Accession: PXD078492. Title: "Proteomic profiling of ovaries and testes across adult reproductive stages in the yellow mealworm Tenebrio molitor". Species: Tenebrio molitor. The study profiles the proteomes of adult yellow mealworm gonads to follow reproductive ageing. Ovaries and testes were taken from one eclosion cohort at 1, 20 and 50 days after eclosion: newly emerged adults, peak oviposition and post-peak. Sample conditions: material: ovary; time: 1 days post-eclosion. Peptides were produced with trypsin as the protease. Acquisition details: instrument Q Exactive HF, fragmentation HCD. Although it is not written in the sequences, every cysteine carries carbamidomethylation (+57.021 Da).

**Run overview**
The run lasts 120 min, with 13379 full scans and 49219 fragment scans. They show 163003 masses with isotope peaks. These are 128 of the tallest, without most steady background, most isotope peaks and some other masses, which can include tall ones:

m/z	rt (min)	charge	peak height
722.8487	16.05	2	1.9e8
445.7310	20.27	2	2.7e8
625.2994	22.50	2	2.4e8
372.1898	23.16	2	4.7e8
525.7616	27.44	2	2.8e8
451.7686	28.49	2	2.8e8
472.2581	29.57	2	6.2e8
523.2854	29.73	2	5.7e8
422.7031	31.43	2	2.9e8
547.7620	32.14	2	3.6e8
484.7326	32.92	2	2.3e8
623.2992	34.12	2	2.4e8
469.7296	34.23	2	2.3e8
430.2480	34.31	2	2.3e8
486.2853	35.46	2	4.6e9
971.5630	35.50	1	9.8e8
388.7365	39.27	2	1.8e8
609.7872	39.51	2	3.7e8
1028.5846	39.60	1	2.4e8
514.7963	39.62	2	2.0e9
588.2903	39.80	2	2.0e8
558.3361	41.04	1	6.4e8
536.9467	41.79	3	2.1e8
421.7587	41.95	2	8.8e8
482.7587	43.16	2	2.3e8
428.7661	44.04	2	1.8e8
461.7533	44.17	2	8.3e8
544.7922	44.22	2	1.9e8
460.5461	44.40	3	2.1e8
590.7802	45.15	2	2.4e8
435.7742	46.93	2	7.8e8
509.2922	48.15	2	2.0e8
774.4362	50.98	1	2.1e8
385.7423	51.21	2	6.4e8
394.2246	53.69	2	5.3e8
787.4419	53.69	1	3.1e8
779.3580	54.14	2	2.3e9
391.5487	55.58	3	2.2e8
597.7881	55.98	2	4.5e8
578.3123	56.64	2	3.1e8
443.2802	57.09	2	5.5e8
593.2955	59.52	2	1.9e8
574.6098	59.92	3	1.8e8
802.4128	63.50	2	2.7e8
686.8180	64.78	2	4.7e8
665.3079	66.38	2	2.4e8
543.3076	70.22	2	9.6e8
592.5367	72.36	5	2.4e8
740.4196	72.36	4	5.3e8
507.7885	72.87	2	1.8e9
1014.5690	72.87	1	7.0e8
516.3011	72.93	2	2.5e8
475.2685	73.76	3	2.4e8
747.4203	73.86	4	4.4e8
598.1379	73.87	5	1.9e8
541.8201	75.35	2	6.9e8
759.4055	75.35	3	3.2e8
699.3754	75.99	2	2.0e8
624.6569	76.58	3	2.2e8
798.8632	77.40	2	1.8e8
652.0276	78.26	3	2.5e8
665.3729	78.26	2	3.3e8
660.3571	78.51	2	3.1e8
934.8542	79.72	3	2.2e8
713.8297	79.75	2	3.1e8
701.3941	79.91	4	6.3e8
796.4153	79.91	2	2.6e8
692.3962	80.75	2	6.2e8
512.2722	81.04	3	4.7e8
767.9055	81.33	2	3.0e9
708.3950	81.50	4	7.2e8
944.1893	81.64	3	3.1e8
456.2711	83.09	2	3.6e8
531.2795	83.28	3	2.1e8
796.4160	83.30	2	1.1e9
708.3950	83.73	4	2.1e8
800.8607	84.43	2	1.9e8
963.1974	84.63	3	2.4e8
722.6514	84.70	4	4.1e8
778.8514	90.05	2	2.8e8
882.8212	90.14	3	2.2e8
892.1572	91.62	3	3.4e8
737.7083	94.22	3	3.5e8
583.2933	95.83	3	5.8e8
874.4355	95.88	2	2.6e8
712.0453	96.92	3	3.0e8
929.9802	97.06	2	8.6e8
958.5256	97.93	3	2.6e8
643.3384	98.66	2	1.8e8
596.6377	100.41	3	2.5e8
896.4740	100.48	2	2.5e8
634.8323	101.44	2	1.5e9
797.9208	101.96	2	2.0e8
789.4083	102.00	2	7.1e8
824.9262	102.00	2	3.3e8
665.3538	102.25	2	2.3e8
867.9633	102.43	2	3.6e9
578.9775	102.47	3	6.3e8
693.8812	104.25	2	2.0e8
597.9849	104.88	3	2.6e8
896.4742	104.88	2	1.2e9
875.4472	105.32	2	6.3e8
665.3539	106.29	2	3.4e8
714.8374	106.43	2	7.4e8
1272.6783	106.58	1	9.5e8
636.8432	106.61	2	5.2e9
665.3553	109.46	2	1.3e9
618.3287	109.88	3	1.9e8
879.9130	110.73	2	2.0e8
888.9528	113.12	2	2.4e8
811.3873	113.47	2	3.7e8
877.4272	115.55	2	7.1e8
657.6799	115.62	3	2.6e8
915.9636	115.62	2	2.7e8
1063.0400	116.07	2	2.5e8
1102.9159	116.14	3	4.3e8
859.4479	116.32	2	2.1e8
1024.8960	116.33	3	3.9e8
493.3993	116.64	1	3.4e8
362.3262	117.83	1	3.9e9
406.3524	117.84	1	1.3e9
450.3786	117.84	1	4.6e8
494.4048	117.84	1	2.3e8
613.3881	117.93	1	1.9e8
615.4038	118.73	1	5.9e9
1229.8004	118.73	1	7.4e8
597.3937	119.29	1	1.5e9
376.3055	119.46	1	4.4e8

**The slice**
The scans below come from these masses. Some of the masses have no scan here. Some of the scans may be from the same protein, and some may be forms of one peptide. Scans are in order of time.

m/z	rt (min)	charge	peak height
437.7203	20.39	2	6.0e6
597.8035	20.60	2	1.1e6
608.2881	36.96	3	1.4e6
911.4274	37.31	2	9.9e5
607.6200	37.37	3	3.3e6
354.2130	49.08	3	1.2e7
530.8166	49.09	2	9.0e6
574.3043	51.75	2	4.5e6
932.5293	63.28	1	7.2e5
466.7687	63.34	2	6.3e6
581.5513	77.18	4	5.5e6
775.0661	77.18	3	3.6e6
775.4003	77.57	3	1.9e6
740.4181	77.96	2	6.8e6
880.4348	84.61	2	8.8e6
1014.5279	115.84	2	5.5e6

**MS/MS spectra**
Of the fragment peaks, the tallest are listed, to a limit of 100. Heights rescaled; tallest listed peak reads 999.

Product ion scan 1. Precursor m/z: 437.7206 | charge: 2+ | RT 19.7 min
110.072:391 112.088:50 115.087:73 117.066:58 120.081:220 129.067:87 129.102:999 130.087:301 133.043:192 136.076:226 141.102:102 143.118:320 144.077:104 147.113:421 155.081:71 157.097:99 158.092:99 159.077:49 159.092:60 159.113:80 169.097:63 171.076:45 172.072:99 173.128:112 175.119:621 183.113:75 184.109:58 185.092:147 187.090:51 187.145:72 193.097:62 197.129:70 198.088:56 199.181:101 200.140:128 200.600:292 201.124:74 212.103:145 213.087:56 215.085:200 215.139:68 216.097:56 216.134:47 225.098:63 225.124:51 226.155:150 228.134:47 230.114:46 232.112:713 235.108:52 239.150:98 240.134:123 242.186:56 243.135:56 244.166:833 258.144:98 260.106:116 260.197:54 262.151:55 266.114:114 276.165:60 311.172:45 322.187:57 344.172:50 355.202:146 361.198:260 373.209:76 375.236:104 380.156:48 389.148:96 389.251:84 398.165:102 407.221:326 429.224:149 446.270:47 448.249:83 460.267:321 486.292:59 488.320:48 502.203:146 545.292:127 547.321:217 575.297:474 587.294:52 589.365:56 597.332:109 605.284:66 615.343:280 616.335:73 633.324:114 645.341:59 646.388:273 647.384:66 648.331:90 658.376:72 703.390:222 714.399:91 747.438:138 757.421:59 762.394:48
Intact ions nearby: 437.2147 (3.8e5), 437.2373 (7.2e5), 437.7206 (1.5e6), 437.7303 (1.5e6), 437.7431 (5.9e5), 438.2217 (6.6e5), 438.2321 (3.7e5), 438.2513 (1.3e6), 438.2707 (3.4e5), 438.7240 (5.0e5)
Rank 1: CVELEPK
Probability: 0.99
Protein: Mothers against decapentaplegic homolog (GEV33_003281, A0A8J6HRH8)
Labelled peaks:
129.102: y1-H2O
130.087: y1-NH3
133.043: a1
147.113: y1
226.155: y2-H2O
232.112: a2
244.166: y2
260.106: b2
355.202: y3-H2O
373.209: y3
389.148: b3
486.292: y4
597.332: y5-H2O
615.343: y5
714.399: y6

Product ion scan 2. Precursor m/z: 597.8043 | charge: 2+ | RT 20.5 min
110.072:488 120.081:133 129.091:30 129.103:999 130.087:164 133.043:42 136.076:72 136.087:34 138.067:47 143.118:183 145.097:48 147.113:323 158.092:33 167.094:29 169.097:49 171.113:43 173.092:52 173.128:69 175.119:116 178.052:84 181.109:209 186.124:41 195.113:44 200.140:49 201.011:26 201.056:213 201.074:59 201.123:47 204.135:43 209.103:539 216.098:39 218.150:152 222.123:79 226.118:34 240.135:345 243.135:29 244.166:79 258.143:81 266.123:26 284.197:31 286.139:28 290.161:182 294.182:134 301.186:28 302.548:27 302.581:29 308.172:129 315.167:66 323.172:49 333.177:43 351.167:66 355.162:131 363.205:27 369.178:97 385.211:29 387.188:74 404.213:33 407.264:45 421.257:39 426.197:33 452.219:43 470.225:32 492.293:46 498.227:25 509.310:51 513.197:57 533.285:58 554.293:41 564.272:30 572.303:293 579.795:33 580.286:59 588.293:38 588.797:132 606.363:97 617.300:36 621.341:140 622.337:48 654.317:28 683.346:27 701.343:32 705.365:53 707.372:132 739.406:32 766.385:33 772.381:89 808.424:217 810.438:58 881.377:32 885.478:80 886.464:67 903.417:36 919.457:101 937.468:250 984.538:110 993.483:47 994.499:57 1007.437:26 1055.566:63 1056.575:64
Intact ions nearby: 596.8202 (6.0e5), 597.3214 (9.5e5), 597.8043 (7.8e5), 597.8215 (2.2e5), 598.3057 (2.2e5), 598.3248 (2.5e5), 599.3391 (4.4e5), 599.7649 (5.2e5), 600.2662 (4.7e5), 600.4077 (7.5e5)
Rank 1: EKETGNELFK
Probability: 0.99
Protein: Mothers against decapentaplegic homolog (GEV33_003281, A0A8J6HRH8)
Labelled peaks:
120.081: imm. F
129.103: y1-H2O
130.087: y1-NH3
147.113: y1
240.135: b2-H2O
258.143: b2
294.182: y2
369.178: b3-H2O
387.188: b3
407.264: y3
470.225: b4-H2O
533.285: y9 2+
588.797: parent-H2O 2+
707.372: y6
808.424: y7
919.457: y8-H2O
937.468: y8
Probable co-eluting peptide: HAVLAEPAADAK [z=2] - b2 209.103, y2 218.150, b3 308.172, y3 333.177, y4 404.213, b4 421.257, b5 492.293, y6 572.303, b6 621.341, y7 701.343, y8 772.381, y10 984.538

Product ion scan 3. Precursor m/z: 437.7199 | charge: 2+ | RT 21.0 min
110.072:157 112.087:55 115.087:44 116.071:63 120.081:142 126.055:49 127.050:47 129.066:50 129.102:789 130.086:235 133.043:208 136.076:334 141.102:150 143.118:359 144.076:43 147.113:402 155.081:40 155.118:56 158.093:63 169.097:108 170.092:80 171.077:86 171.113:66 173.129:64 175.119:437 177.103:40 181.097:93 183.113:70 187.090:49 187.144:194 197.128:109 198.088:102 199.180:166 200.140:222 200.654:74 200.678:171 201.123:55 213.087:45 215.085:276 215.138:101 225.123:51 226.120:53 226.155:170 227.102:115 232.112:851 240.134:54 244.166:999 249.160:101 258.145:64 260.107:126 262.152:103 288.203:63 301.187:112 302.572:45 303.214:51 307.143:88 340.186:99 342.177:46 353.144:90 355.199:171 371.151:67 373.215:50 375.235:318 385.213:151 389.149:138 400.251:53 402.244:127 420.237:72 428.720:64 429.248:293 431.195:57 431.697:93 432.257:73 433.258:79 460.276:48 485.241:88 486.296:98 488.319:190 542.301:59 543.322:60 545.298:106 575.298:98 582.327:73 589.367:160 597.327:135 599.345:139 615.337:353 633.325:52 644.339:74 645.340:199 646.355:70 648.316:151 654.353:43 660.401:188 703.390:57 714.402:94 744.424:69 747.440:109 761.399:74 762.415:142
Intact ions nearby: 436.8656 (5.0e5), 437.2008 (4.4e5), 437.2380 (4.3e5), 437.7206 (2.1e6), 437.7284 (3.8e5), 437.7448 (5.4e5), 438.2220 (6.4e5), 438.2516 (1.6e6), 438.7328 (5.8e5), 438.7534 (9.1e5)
Same precursor as scan 1. Shared peaks include that scan's b2, b3, y1, y2, y4, y5 and y6.
Rank 1: CVELEPK
Probability: 0.99
Protein: Mothers against decapentaplegic homolog (GEV33_003281, A0A8J6HRH8)
Labelled peaks:
129.102: y1-H2O
130.086: y1-NH3
133.043: a1
147.113: y1
226.155: y2-H2O
232.112: a2
244.166: y2
260.107: b2
340.186: internal-LEP
355.199: y3-H2O
389.149: b3
428.720: parent-H2O 2+
486.296: y4
597.327: y5-H2O
615.337: y5
714.402: y6

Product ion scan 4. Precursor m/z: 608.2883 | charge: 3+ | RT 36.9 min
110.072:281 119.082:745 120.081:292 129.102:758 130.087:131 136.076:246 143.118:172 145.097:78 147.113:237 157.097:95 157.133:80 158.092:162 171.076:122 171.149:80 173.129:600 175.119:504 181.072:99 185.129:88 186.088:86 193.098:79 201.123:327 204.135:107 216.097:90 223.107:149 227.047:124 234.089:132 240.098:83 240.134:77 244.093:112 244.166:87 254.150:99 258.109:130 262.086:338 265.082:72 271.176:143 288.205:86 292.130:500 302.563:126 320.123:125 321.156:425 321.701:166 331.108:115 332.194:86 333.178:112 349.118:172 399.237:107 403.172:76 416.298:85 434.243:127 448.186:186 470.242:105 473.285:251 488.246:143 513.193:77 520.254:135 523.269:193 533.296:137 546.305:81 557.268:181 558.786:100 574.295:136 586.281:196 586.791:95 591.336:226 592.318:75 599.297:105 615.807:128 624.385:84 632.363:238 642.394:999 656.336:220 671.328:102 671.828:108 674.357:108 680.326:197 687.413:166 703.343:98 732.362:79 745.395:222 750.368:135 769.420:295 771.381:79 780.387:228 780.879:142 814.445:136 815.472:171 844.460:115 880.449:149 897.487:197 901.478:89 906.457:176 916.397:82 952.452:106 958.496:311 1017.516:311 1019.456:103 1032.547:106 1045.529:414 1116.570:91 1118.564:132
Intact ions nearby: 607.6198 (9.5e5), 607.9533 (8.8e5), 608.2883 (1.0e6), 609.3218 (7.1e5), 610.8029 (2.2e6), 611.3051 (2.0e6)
Rank 1: TCSIENASGSGDPEKIR at M+2
Probability: 0.99
Protein: Mothers against decapentaplegic homolog (GEV33_003281, A0A8J6HRH8)
Labelled peaks:
158.092: y1-NH3
175.119: y1
216.097: internal-ASG
234.089: a2
262.086: b2
271.176: y2-NH3
288.205: y2
321.701: y5 2+
331.108: b3-H2O
349.118: b3
416.298: y3
523.269: y10 2+
558.786: y11 2+
615.807: y12 2+
624.385: y5-H2O
642.394: y5
671.328: y13-H2O 2+
671.828: y13-H2O 2+ iso1
680.326: y13 2+
771.381: y15-H2O 2+
780.387: y15 2+
814.445: y7
901.478: y8
958.496: y9
1045.529: y10
1116.570: y11

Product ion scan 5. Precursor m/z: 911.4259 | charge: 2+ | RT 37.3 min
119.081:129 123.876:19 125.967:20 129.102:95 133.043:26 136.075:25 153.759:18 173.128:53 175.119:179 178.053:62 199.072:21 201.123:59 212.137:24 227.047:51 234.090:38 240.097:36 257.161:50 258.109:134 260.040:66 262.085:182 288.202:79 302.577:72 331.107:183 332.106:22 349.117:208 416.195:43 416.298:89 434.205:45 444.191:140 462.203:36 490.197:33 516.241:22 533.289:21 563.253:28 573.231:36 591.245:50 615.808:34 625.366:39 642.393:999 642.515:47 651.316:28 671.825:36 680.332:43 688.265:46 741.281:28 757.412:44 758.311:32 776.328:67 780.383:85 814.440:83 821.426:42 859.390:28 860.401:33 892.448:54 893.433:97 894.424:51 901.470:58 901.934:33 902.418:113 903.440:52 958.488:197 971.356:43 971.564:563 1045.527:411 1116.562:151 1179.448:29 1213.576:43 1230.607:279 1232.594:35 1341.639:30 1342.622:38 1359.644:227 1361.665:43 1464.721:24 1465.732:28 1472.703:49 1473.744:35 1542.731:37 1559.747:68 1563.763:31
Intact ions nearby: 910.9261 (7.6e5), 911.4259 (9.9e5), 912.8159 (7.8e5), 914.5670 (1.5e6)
Rank 1: TCSIENASGSGDPEKIR at M+1
Probability: 0.99
Protein: Mothers against decapentaplegic homolog (GEV33_003281, A0A8J6HRH8)
Labelled peaks:
133.043: imm. C(cam)
173.128: internal-SI-CO
175.119: y1
201.123: internal-SI
234.090: a2
262.085: b2
288.202: y2
331.107: b3-H2O
349.117: b3
416.298: y3
434.205: a4
444.191: b4-H2O
462.203: b4
490.197: internal-CSIE
563.253: a5
573.231: b5-H2O
591.245: b5
615.808: y12 2+
625.366: y5-NH3
642.393: y5
671.825: y13-NH3 2+
680.332: y13 2+
688.265: b6-NH3
757.412: y6
758.311: b7-H2O
776.328: b7
780.383: y15 2+
814.440: y7
860.401: y16 2+
901.470: y8
901.934: parent-H2O 2+
902.418: parent-NH3 2+
958.488: y9
1045.527: y10
1116.562: y11
1179.448: b12
1213.576: y12-NH3
1230.607: y12
1341.639: y13-H2O
1342.622: y13-NH3
1359.644: y13
1542.731: y15-NH3
1559.747: y15

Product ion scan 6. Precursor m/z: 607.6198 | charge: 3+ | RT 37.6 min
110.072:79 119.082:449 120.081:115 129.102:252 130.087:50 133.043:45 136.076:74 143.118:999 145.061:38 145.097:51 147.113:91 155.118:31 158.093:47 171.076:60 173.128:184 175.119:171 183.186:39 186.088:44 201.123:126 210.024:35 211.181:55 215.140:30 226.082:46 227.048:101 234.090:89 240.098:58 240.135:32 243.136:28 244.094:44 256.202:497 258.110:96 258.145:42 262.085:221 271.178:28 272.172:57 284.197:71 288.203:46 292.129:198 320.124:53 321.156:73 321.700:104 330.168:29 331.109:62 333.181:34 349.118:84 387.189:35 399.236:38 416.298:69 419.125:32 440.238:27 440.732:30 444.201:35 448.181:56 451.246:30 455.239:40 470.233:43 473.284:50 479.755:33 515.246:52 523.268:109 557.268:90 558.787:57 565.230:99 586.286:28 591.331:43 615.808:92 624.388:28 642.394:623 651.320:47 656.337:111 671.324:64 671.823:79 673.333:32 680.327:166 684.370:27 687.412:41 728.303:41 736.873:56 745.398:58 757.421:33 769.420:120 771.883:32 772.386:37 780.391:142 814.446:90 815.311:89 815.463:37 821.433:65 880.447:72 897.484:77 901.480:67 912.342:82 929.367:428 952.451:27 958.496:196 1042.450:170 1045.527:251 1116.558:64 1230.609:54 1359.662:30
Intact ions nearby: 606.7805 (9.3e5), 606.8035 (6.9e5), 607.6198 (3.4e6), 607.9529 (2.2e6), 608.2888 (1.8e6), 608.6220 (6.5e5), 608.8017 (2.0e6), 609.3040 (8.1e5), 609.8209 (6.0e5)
Rank 1: TCSIENASGSGDPEKIR
Probability: 0.99
Protein: Mothers against decapentaplegic homolog (GEV33_003281, A0A8J6HRH8)
Labelled peaks:
133.043: imm. C(cam)
158.093: y1-NH3
175.119: y1
234.090: a2
262.085: b2
271.178: y2-NH3
288.203: y2
321.700: y5 2+
330.168: internal-SIE
331.109: b3-H2O
349.118: b3
416.298: y3
451.246: y8 2+
479.755: y9 2+
523.268: y10 2+
558.787: y11 2+
615.808: y12 2+
624.388: y5-H2O
642.394: y5
671.324: y13-H2O 2+
671.823: y13-NH3 2+
680.327: y13 2+
736.873: y14 2+
757.421: y6
771.883: y15-NH3 2+
772.386: y15-NH3 2+ iso1
780.391: y15 2+
814.446: y7
901.480: y8
958.496: y9
1045.527: y10
1116.558: y11
1230.609: y12
1359.662: y13

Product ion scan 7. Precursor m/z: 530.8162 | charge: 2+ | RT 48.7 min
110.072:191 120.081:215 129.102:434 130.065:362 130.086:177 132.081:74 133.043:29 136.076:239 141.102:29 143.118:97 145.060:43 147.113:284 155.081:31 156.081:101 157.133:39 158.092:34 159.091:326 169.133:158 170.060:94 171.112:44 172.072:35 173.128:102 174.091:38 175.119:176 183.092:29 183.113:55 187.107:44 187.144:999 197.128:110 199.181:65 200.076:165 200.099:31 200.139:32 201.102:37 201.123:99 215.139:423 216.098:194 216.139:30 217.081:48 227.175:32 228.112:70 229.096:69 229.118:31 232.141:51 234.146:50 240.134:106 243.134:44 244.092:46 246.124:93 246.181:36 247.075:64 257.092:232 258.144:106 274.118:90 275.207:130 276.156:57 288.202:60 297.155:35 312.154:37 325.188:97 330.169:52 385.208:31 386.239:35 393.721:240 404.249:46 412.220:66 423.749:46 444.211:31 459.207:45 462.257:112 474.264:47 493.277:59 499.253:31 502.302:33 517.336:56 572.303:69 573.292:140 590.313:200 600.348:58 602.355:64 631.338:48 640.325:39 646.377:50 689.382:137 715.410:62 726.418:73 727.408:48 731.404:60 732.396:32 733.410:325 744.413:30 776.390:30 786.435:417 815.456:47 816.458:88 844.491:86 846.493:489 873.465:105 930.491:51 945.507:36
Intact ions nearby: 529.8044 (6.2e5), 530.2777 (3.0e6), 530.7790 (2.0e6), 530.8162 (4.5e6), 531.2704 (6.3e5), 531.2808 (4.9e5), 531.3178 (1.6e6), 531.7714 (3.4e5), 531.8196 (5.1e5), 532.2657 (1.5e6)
Rank 1: TLLSEIEKK
Probability: 0.99
Protein: Mothers against decapentaplegic homolog (GEV33_003281, A0A8J6HRH8)
Labelled peaks:
129.102: y1-H2O
130.086: y1-NH3
147.113: y1
187.144: a2
197.128: b2-H2O
215.139: b2
275.207: y2
386.239: y3-H2O
404.249: y3
423.749: y7 2+
459.207: internal-SEIE
517.336: y4
646.377: y5
733.410: y6
846.493: y7

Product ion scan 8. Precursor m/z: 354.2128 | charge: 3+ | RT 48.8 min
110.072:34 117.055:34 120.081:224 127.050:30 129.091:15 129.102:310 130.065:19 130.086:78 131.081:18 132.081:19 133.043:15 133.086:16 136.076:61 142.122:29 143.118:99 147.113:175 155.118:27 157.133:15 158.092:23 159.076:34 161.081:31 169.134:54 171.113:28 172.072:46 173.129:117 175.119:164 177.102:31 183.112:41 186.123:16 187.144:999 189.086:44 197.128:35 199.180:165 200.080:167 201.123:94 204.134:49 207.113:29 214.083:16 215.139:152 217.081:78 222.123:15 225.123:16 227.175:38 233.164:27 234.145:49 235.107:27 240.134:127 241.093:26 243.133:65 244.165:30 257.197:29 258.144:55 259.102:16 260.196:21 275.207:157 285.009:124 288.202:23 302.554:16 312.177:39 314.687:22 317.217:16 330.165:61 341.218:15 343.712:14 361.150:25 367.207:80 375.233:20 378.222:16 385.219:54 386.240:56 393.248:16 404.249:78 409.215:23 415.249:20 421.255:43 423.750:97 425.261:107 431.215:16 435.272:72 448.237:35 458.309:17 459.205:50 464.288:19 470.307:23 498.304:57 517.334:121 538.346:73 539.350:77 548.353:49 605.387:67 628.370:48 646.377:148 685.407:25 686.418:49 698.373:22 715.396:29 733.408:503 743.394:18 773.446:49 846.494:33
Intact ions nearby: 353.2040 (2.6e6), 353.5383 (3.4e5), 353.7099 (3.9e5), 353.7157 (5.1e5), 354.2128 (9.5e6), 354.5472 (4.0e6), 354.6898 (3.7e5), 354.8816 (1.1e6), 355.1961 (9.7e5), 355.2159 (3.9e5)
The same neutral mass as scan 7, in a different charge state and at about the same time. The peaks in common include that scan's y1, y2, y3, y4, y5, y6, y7 and y7 2+.
Rank 1: TLLSEIEKK
Probability: 0.99
Protein: Mothers against decapentaplegic homolog (GEV33_003281, A0A8J6HRH8)
Labelled peaks:
129.102: y1-H2O
130.086: y1-NH3
147.113: y1
173.129: internal-LS-CO
183.112: internal-LS-H2O
187.144: a2
189.086: internal-SE-CO
197.128: b2-H2O
199.180: internal-LL-CO
201.123: internal-LS
215.139: b2
217.081: internal-SE
225.123: internal-EI-H2O
227.175: internal-LL
240.134: internal-EK-H2O
243.133: internal-EI
257.197: y2-H2O
258.144: internal-EK
275.207: y2
314.687: y5-H2O 2+
330.165: internal-LSE
367.207: y6 2+
386.240: y3-H2O
404.249: y3
423.750: y7 2+
459.205: internal-SEIE
517.334: y4
628.370: y5-H2O
646.377: y5
715.396: y6-H2O
733.408: y6
846.494: y7

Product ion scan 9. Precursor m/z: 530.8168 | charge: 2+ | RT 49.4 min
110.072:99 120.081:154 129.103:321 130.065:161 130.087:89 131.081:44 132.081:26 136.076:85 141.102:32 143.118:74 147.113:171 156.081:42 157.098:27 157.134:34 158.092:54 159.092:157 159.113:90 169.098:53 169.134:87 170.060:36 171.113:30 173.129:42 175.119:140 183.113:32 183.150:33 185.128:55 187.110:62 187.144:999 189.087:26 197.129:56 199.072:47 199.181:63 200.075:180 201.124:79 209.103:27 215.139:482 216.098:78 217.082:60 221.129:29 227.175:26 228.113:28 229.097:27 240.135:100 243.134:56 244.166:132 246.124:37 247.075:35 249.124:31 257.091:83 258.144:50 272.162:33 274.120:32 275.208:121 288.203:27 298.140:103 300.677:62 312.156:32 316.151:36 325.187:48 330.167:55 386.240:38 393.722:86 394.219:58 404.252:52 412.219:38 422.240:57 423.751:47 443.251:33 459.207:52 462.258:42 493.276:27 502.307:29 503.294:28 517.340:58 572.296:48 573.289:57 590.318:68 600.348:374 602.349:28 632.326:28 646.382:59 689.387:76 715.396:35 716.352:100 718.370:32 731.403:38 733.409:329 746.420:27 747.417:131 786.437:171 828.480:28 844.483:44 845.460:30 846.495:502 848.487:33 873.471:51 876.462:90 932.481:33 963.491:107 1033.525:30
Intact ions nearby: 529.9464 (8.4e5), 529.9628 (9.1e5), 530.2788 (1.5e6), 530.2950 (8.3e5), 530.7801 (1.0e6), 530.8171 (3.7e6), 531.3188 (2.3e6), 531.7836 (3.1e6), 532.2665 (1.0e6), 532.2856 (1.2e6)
The same precursor as scan 7. Shared peaks include that scan's y1, y2, y3, y4, y5, y6, y7 and y7 2+.
Rank 1: TLLSEIEKK
Probability: 0.99
Protein: Mothers against decapentaplegic homolog (GEV33_003281, A0A8J6HRH8)
Labelled peaks:
129.103: y1-H2O
130.087: y1-NH3
147.113: y1
187.144: a2
197.129: b2-H2O
215.139: b2
275.208: y2
312.156: internal-LSE-H2O
330.167: internal-LSE
386.240: y3-H2O
404.252: y3
423.751: y7 2+
443.251: internal-LLSE
459.207: internal-SEIE
517.340: y4
646.382: y5
715.396: y6-H2O
733.409: y6
828.480: y7-H2O
846.495: y7
Probable co-eluting peptide: VSEFPSQIR [z=2] - y1 175.119, b2 187.110, y2 288.203, b3 316.151, y4 503.294, y5 600.348, y6 747.417, y7 876.462, y8 963.491

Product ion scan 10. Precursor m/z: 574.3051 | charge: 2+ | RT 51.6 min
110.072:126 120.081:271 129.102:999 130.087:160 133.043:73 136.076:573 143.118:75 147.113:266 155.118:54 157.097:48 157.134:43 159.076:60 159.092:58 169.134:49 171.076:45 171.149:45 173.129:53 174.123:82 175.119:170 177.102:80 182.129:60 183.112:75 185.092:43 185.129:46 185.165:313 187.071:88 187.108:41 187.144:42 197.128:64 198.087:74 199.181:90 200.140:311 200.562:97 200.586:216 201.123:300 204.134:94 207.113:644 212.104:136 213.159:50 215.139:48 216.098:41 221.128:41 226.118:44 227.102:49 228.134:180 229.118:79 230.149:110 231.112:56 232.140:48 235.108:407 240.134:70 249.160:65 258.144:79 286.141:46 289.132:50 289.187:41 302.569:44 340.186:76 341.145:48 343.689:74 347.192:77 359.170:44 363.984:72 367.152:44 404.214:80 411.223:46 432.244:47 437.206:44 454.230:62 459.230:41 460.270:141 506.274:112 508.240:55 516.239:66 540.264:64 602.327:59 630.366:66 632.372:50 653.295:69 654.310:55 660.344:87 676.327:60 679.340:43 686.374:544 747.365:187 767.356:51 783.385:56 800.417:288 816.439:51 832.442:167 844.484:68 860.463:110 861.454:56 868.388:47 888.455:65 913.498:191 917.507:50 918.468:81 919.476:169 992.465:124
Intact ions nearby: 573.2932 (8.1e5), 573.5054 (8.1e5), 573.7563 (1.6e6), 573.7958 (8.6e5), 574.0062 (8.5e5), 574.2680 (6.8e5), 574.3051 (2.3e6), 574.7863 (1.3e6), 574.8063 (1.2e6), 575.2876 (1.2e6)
Rank 1: AYINPELAEK
Probability: 0.90
Protein: Mothers against decapentaplegic homolog (GEV33_003281, A0A8J6HRH8)
Labelled peaks:
129.102: y1-H2O
130.087: y1-NH3
136.076: imm. Y
147.113: y1
207.113: a2
235.108: b2
258.144: y2-H2O
340.186: internal-PEL
341.145: internal-NPE
343.689: y6 2+
347.192: y3
411.223: internal-PELA
454.230: internal-INPE
460.270: y4
540.264: internal-PELAE
686.374: y6
783.385: y7-NH3
800.417: y7
913.498: y8

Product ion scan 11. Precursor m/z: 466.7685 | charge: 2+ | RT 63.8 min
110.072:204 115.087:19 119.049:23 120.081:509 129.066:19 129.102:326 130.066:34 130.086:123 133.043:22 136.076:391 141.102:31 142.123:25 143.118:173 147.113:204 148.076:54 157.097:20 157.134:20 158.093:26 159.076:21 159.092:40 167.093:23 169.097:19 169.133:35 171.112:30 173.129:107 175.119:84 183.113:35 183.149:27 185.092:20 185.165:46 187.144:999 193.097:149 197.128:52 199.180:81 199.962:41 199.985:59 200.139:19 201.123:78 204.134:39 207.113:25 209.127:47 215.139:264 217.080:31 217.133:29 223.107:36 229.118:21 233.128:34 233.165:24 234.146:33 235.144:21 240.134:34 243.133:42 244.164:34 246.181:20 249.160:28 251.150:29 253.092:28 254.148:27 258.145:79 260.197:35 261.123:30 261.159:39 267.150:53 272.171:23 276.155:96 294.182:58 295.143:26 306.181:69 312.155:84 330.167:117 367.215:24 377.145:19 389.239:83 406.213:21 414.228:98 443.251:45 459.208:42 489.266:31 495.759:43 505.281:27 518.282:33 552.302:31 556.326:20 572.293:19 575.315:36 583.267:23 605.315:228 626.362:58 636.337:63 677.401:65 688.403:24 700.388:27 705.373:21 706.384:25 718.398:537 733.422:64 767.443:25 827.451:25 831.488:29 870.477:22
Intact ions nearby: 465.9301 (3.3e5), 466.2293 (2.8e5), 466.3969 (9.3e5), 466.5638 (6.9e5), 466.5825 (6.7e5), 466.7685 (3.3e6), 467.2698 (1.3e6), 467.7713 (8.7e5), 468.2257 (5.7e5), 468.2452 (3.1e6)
Relative to scan 8, this peptide measures about 128.09 Da lighter. Recurring here: that scan's b2 and y1. Moved by the same mass: that scan's y3 to 276.155 (y2 here), y4 to 389.239 (y3 here), y5 to 518.282 (y4 here), y6 to 605.315 (y5 here), y7 to 718.398 (y6 here).
Rank 1: TLLSEIEK
Probability: 0.99
Protein: Mothers against decapentaplegic homolog (GEV33_003281, A0A8J6HRH8)
Labelled peaks:
129.102: y1-H2O
130.086: y1-NH3
147.113: y1
187.144: a2
197.128: b2-H2O
215.139: b2
258.145: y2-H2O
276.155: y2
312.155: internal-LSE-H2O
330.167: internal-LSE
389.239: y3
443.251: internal-LLSE
459.208: internal-SEIE
518.282: y4
605.315: y5
700.388: y6-H2O
718.398: y6
831.488: y7

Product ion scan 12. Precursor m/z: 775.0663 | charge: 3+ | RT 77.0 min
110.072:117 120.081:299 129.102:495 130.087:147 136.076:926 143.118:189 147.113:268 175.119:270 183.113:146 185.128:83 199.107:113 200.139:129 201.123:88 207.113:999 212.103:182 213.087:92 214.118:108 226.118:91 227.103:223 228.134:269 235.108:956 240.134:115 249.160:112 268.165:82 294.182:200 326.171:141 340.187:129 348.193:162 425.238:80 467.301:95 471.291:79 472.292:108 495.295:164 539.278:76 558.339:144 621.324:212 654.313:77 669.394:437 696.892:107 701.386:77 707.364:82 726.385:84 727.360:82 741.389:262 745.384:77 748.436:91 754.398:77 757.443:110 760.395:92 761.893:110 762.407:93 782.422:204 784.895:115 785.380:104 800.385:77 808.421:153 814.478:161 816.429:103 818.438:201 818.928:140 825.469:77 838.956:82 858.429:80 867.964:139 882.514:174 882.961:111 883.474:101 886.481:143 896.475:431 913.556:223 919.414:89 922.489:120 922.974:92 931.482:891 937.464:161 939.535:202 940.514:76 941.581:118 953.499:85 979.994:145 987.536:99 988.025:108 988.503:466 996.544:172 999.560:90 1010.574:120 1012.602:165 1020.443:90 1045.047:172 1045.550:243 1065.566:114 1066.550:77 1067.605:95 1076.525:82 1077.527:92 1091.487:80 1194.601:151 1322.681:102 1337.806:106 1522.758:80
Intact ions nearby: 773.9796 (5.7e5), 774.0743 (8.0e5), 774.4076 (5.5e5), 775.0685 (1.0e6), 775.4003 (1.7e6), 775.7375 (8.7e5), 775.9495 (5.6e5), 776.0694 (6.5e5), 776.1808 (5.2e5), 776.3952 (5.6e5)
Against scan 2, this peptide measures about 1128.58 Da heavier. Recurring here: scan 2's y1, y2, y7 and y8.
Rank 1: AYINPELAEKEKETGNELFK
Probability: 0.99
Protein: Mothers against decapentaplegic homolog (GEV33_003281, A0A8J6HRH8)
Labelled peaks:
120.081: imm. F
129.102: y1-H2O
130.087: y1-NH3
136.076: imm. Y
147.113: y1
185.128: internal-LA
199.107: internal-PE-CO
200.139: internal-IN-CO
207.113: a2
212.103: internal-NP
227.103: internal-PE
228.134: internal-IN
235.108: b2
294.182: y2
340.187: internal-PEL
348.193: b3
761.893: y13 2+
808.421: y7
818.438: y14 2+
882.961: y15 2+
922.974: y16-NH3 2+
931.482: y16 2+
937.464: y8
979.994: y17-NH3 2+
988.503: y17 2+
1045.047: y18 2+
1045.550: y18 2+ iso1
1065.566: y9
1194.601: y10

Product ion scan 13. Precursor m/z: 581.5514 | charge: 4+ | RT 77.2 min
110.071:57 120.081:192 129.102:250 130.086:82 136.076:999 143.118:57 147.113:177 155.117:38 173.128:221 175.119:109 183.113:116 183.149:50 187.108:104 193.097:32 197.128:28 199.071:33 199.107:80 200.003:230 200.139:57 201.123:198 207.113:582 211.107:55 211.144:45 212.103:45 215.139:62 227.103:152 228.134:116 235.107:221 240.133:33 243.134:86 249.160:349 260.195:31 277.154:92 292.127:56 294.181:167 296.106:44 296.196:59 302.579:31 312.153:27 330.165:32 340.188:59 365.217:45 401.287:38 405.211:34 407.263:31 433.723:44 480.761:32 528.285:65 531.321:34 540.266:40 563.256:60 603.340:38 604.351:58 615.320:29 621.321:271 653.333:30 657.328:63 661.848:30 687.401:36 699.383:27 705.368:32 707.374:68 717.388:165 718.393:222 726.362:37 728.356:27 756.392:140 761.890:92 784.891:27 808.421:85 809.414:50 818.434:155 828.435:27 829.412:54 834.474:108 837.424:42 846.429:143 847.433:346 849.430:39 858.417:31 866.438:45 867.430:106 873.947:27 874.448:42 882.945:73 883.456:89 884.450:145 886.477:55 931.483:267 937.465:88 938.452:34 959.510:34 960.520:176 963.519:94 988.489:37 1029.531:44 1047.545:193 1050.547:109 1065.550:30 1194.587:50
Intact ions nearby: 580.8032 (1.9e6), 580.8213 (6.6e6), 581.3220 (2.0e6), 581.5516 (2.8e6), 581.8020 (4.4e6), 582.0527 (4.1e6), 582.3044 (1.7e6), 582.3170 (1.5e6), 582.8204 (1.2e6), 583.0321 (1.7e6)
The same neutral mass as scan 12, in a different charge state and at about the same time. The peaks in common include scan 12's y8, y9, y10, y13 2+, y14 2+, y15 2+, y16 2+ and y17 2+.
Rank 1: AYINPELAEKEKETGNELFK
Probability: 0.99
Protein: Mothers against decapentaplegic homolog (GEV33_003281, A0A8J6HRH8)
Labelled peaks:
120.081: imm. F
129.102: y1-H2O
130.086: y1-NH3
136.076: imm. Y
147.113: y1
199.107: internal-PE-CO
200.139: internal-IN-CO
207.113: a2
212.103: internal-NP
215.139: internal-EL-CO
227.103: internal-PE
228.134: internal-IN
235.107: b2
243.134: internal-EL
277.154: y2-NH3
294.181: y2
340.188: internal-PEL
407.263: y3
540.266: internal-PELAE
621.321: y16 3+
653.333: y11-NH3 2+
661.848: y11 2+
707.374: y6
726.362: y12 2+
761.890: y13 2+
808.421: y7
809.414: y14-H2O 2+
818.434: y14 2+
837.424: b15 2+
873.947: y15-H2O 2+
874.448: y15-NH3 2+
882.945: y15 2+
931.483: y16 2+
937.465: y8
988.489: y17 2+
1047.545: y9-H2O
1065.550: y9
1194.587: y10

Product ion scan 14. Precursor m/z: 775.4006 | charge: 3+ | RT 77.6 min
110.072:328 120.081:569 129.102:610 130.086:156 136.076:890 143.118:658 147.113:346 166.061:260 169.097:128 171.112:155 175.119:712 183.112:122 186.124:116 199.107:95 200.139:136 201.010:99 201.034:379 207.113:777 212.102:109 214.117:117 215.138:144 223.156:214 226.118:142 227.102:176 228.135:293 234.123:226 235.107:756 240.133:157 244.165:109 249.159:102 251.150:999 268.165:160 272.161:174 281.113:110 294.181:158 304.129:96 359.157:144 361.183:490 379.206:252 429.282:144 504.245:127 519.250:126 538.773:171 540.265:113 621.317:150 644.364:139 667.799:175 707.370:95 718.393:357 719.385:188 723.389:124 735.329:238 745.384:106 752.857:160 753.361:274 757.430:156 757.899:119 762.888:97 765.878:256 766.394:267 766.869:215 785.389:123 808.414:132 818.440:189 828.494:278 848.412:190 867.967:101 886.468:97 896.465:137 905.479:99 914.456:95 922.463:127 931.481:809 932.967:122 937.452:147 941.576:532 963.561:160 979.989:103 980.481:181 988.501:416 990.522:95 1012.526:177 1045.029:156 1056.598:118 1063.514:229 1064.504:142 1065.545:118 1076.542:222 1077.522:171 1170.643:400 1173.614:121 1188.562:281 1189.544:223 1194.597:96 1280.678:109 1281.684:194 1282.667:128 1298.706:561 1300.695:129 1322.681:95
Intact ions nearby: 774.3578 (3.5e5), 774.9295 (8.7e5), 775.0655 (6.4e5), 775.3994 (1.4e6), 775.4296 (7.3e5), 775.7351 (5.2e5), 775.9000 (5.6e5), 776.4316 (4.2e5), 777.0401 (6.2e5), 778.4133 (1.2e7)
Rank 1: AYINPELAEKEKETGNELFK at M+1
Probability: 0.99
Protein: Mothers against decapentaplegic homolog (GEV33_003281, A0A8J6HRH8)
Labelled peaks:
120.081: imm. F
129.102: y1-H2O
130.086: y1-NH3
136.076: imm. Y
147.113: y1
207.113: a2
235.107: b2
294.181: y2
504.245: internal-NELF
540.265: internal-PELAE
621.317: b11-NH3 2+
707.370: y6
808.414: y7
818.440: y14 2+
922.463: y16-H2O 2+
931.481: y16 2+
937.452: y8
979.989: y17-NH3 2+
988.501: y17 2+
1045.029: y18 2+
1065.545: y9
1194.597: y10
1322.681: y11

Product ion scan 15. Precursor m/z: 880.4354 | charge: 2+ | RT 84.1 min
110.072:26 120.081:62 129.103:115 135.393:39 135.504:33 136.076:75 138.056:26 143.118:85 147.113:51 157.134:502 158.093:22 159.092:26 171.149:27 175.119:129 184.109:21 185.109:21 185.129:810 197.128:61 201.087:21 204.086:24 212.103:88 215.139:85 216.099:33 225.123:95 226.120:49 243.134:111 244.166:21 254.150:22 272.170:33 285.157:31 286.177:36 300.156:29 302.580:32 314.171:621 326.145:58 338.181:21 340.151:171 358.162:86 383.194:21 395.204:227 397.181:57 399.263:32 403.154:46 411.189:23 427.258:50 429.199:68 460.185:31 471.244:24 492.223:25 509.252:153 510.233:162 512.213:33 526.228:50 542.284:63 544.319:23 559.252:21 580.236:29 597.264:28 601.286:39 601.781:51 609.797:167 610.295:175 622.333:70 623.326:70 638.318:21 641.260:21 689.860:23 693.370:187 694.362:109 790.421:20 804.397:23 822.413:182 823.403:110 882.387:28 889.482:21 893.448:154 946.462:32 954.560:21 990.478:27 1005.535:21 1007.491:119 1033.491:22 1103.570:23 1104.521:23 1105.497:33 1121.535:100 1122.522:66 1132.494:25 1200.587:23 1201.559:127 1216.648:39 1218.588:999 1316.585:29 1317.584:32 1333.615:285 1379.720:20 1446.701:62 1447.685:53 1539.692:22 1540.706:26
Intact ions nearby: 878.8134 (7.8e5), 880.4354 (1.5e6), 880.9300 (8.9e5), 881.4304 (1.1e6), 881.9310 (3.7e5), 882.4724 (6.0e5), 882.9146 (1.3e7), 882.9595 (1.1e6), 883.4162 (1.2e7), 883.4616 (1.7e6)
Rank 1: ALEIDPNNAEAINGYR
Probability: 0.99
Protein: Mothers against decapentaplegic homolog (GEV33_003281, A0A8J6HRH8)
Labelled peaks:
136.076: imm. Y
157.134: a2
158.093: y1-NH3
175.119: y1
184.109: internal-PN-CO
185.129: b2
201.087: internal-AE
212.103: internal-PN
215.139: internal-LE-CO
225.123: internal-LE-H2O
243.134: internal-LE
285.157: internal-ING
286.177: a3
314.171: b3
326.145: internal-PNN
338.181: y2
340.151: internal-EID-H2O
358.162: internal-EID
395.204: y3
397.181: internal-PNNA
399.263: a4
427.258: b4
471.244: internal-LEID
492.223: y4-NH3
509.252: y4
526.228: internal-PNNAE
542.284: b5
597.264: internal-PNNAEA
601.286: y11-NH3 2+
609.797: y11 2+
610.295: y11 2+ iso1
622.333: y5
693.370: y6
804.397: y7-H2O
822.413: y7
893.448: y8
1007.491: y9
1121.535: y10
1200.587: y11-H2O
1201.559: y11-NH3
1218.588: y11
1316.585: y12-NH3
1317.584: y12-NH3 iso1
1333.615: y12
1446.701: y13

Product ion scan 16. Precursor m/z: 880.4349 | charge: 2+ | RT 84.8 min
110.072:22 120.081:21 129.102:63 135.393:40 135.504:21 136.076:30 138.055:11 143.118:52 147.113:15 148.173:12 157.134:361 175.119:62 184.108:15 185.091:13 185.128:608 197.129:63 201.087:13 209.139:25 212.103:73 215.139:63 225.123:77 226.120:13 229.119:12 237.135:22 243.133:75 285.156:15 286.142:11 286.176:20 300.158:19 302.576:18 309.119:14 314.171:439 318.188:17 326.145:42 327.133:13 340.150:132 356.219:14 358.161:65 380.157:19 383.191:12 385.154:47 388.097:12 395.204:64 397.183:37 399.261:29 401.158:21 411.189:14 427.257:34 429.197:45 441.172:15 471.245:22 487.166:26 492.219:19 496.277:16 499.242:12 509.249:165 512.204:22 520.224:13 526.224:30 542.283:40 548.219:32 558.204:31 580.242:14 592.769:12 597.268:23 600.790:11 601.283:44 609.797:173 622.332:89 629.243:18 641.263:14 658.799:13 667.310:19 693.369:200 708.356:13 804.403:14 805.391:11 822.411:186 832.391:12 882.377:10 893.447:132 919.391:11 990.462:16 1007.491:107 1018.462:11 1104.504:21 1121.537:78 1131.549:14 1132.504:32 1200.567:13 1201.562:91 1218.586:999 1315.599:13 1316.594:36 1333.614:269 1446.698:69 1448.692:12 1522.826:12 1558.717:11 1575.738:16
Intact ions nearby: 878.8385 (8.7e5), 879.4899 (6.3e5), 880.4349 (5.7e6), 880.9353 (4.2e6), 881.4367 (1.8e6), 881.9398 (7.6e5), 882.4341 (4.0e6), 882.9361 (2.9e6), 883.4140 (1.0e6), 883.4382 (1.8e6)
The same precursor as scan 15. Shared peaks include that scan's y7, y8, y9, y10, y11, y11 2+, y12 and y13.
Rank 1: ALEIDPNNAEAINGYR
Probability: 0.99
Protein: Mothers against decapentaplegic homolog (GEV33_003281, A0A8J6HRH8)
Labelled peaks:
136.076: imm. Y
157.134: a2
175.119: y1
184.108: internal-PN-CO
185.128: b2
201.087: internal-AE
212.103: internal-PN
215.139: internal-LE-CO
225.123: internal-LE-H2O
229.119: internal-ID
243.133: internal-LE
285.156: internal-ING
286.176: a3
314.171: b3
326.145: internal-PNN
340.150: internal-EID-H2O
356.219: internal-LEI
358.161: internal-EID
395.204: y3
397.183: internal-PNNA
399.261: a4
427.257: b4
441.172: internal-DPNN
471.245: internal-LEID
492.219: y4-NH3
509.249: y4
526.224: internal-PNNAE
542.283: b5
600.790: y11-H2O 2+
601.283: y11-NH3 2+
609.797: y11 2+
622.332: y5
658.799: y12-NH3 2+
667.310: y12 2+
693.369: y6
804.403: y7-H2O
805.391: y7-NH3
822.411: y7
893.447: y8
990.462: y9-NH3
1007.491: y9
1104.504: y10-NH3
1121.537: y10
1200.567: y11-H2O
1201.562: y11-NH3
1218.586: y11
1315.599: y12-H2O
1316.594: y12-NH3
1333.614: y12
1446.698: y13
1558.717: y14-NH3
1575.738: y14

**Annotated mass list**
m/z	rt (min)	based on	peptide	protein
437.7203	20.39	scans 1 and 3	CVELEPK	Mothers against decapentaplegic homolog (A0A8J6HRH8)
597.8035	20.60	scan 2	EKETGNELFK	Mothers against decapentaplegic homolog (A0A8J6HRH8)
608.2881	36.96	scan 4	TCSIENASGSGDPEKIR at M+2	Mothers against decapentaplegic homolog (A0A8J6HRH8)
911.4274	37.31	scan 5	TCSIENASGSGDPEKIR at M+1	Mothers against decapentaplegic homolog (A0A8J6HRH8)
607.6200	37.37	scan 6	TCSIENASGSGDPEKIR	Mothers against decapentaplegic homolog (A0A8J6HRH8)
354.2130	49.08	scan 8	TLLSEIEKK	Mothers against decapentaplegic homolog (A0A8J6HRH8)
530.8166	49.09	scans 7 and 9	TLLSEIEKK	Mothers against decapentaplegic homolog (A0A8J6HRH8)
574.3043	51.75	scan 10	AYINPELAEK	Mothers against decapentaplegic homolog (A0A8J6HRH8)
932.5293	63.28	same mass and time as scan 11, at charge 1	TLLSEIEK	Mothers against decapentaplegic homolog (A0A8J6HRH8)
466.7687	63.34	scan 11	TLLSEIEK	Mothers against decapentaplegic homolog (A0A8J6HRH8)
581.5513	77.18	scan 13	AYINPELAEKEKETGNELFK	Mothers against decapentaplegic homolog (A0A8J6HRH8)
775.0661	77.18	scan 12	AYINPELAEKEKETGNELFK	Mothers against decapentaplegic homolog (A0A8J6HRH8)
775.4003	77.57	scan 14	AYINPELAEKEKETGNELFK at M+1	Mothers against decapentaplegic homolog (A0A8J6HRH8)
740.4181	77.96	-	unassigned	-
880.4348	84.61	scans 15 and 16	ALEIDPNNAEAINGYR	Mothers against decapentaplegic homolog (A0A8J6HRH8)
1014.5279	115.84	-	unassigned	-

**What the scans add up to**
- Scans 1, 2, 3, 4, 5, 6, 7, 8, 9, 10, 11, 12, 13, 14, 15 and 16: 8 peptides of Mothers against decapentaplegic homolog (GEV33_003281, A0A8J6HRH8). These scans cover residues 339-347, 355-374, 422-428 and 456-488 of its 983 residues.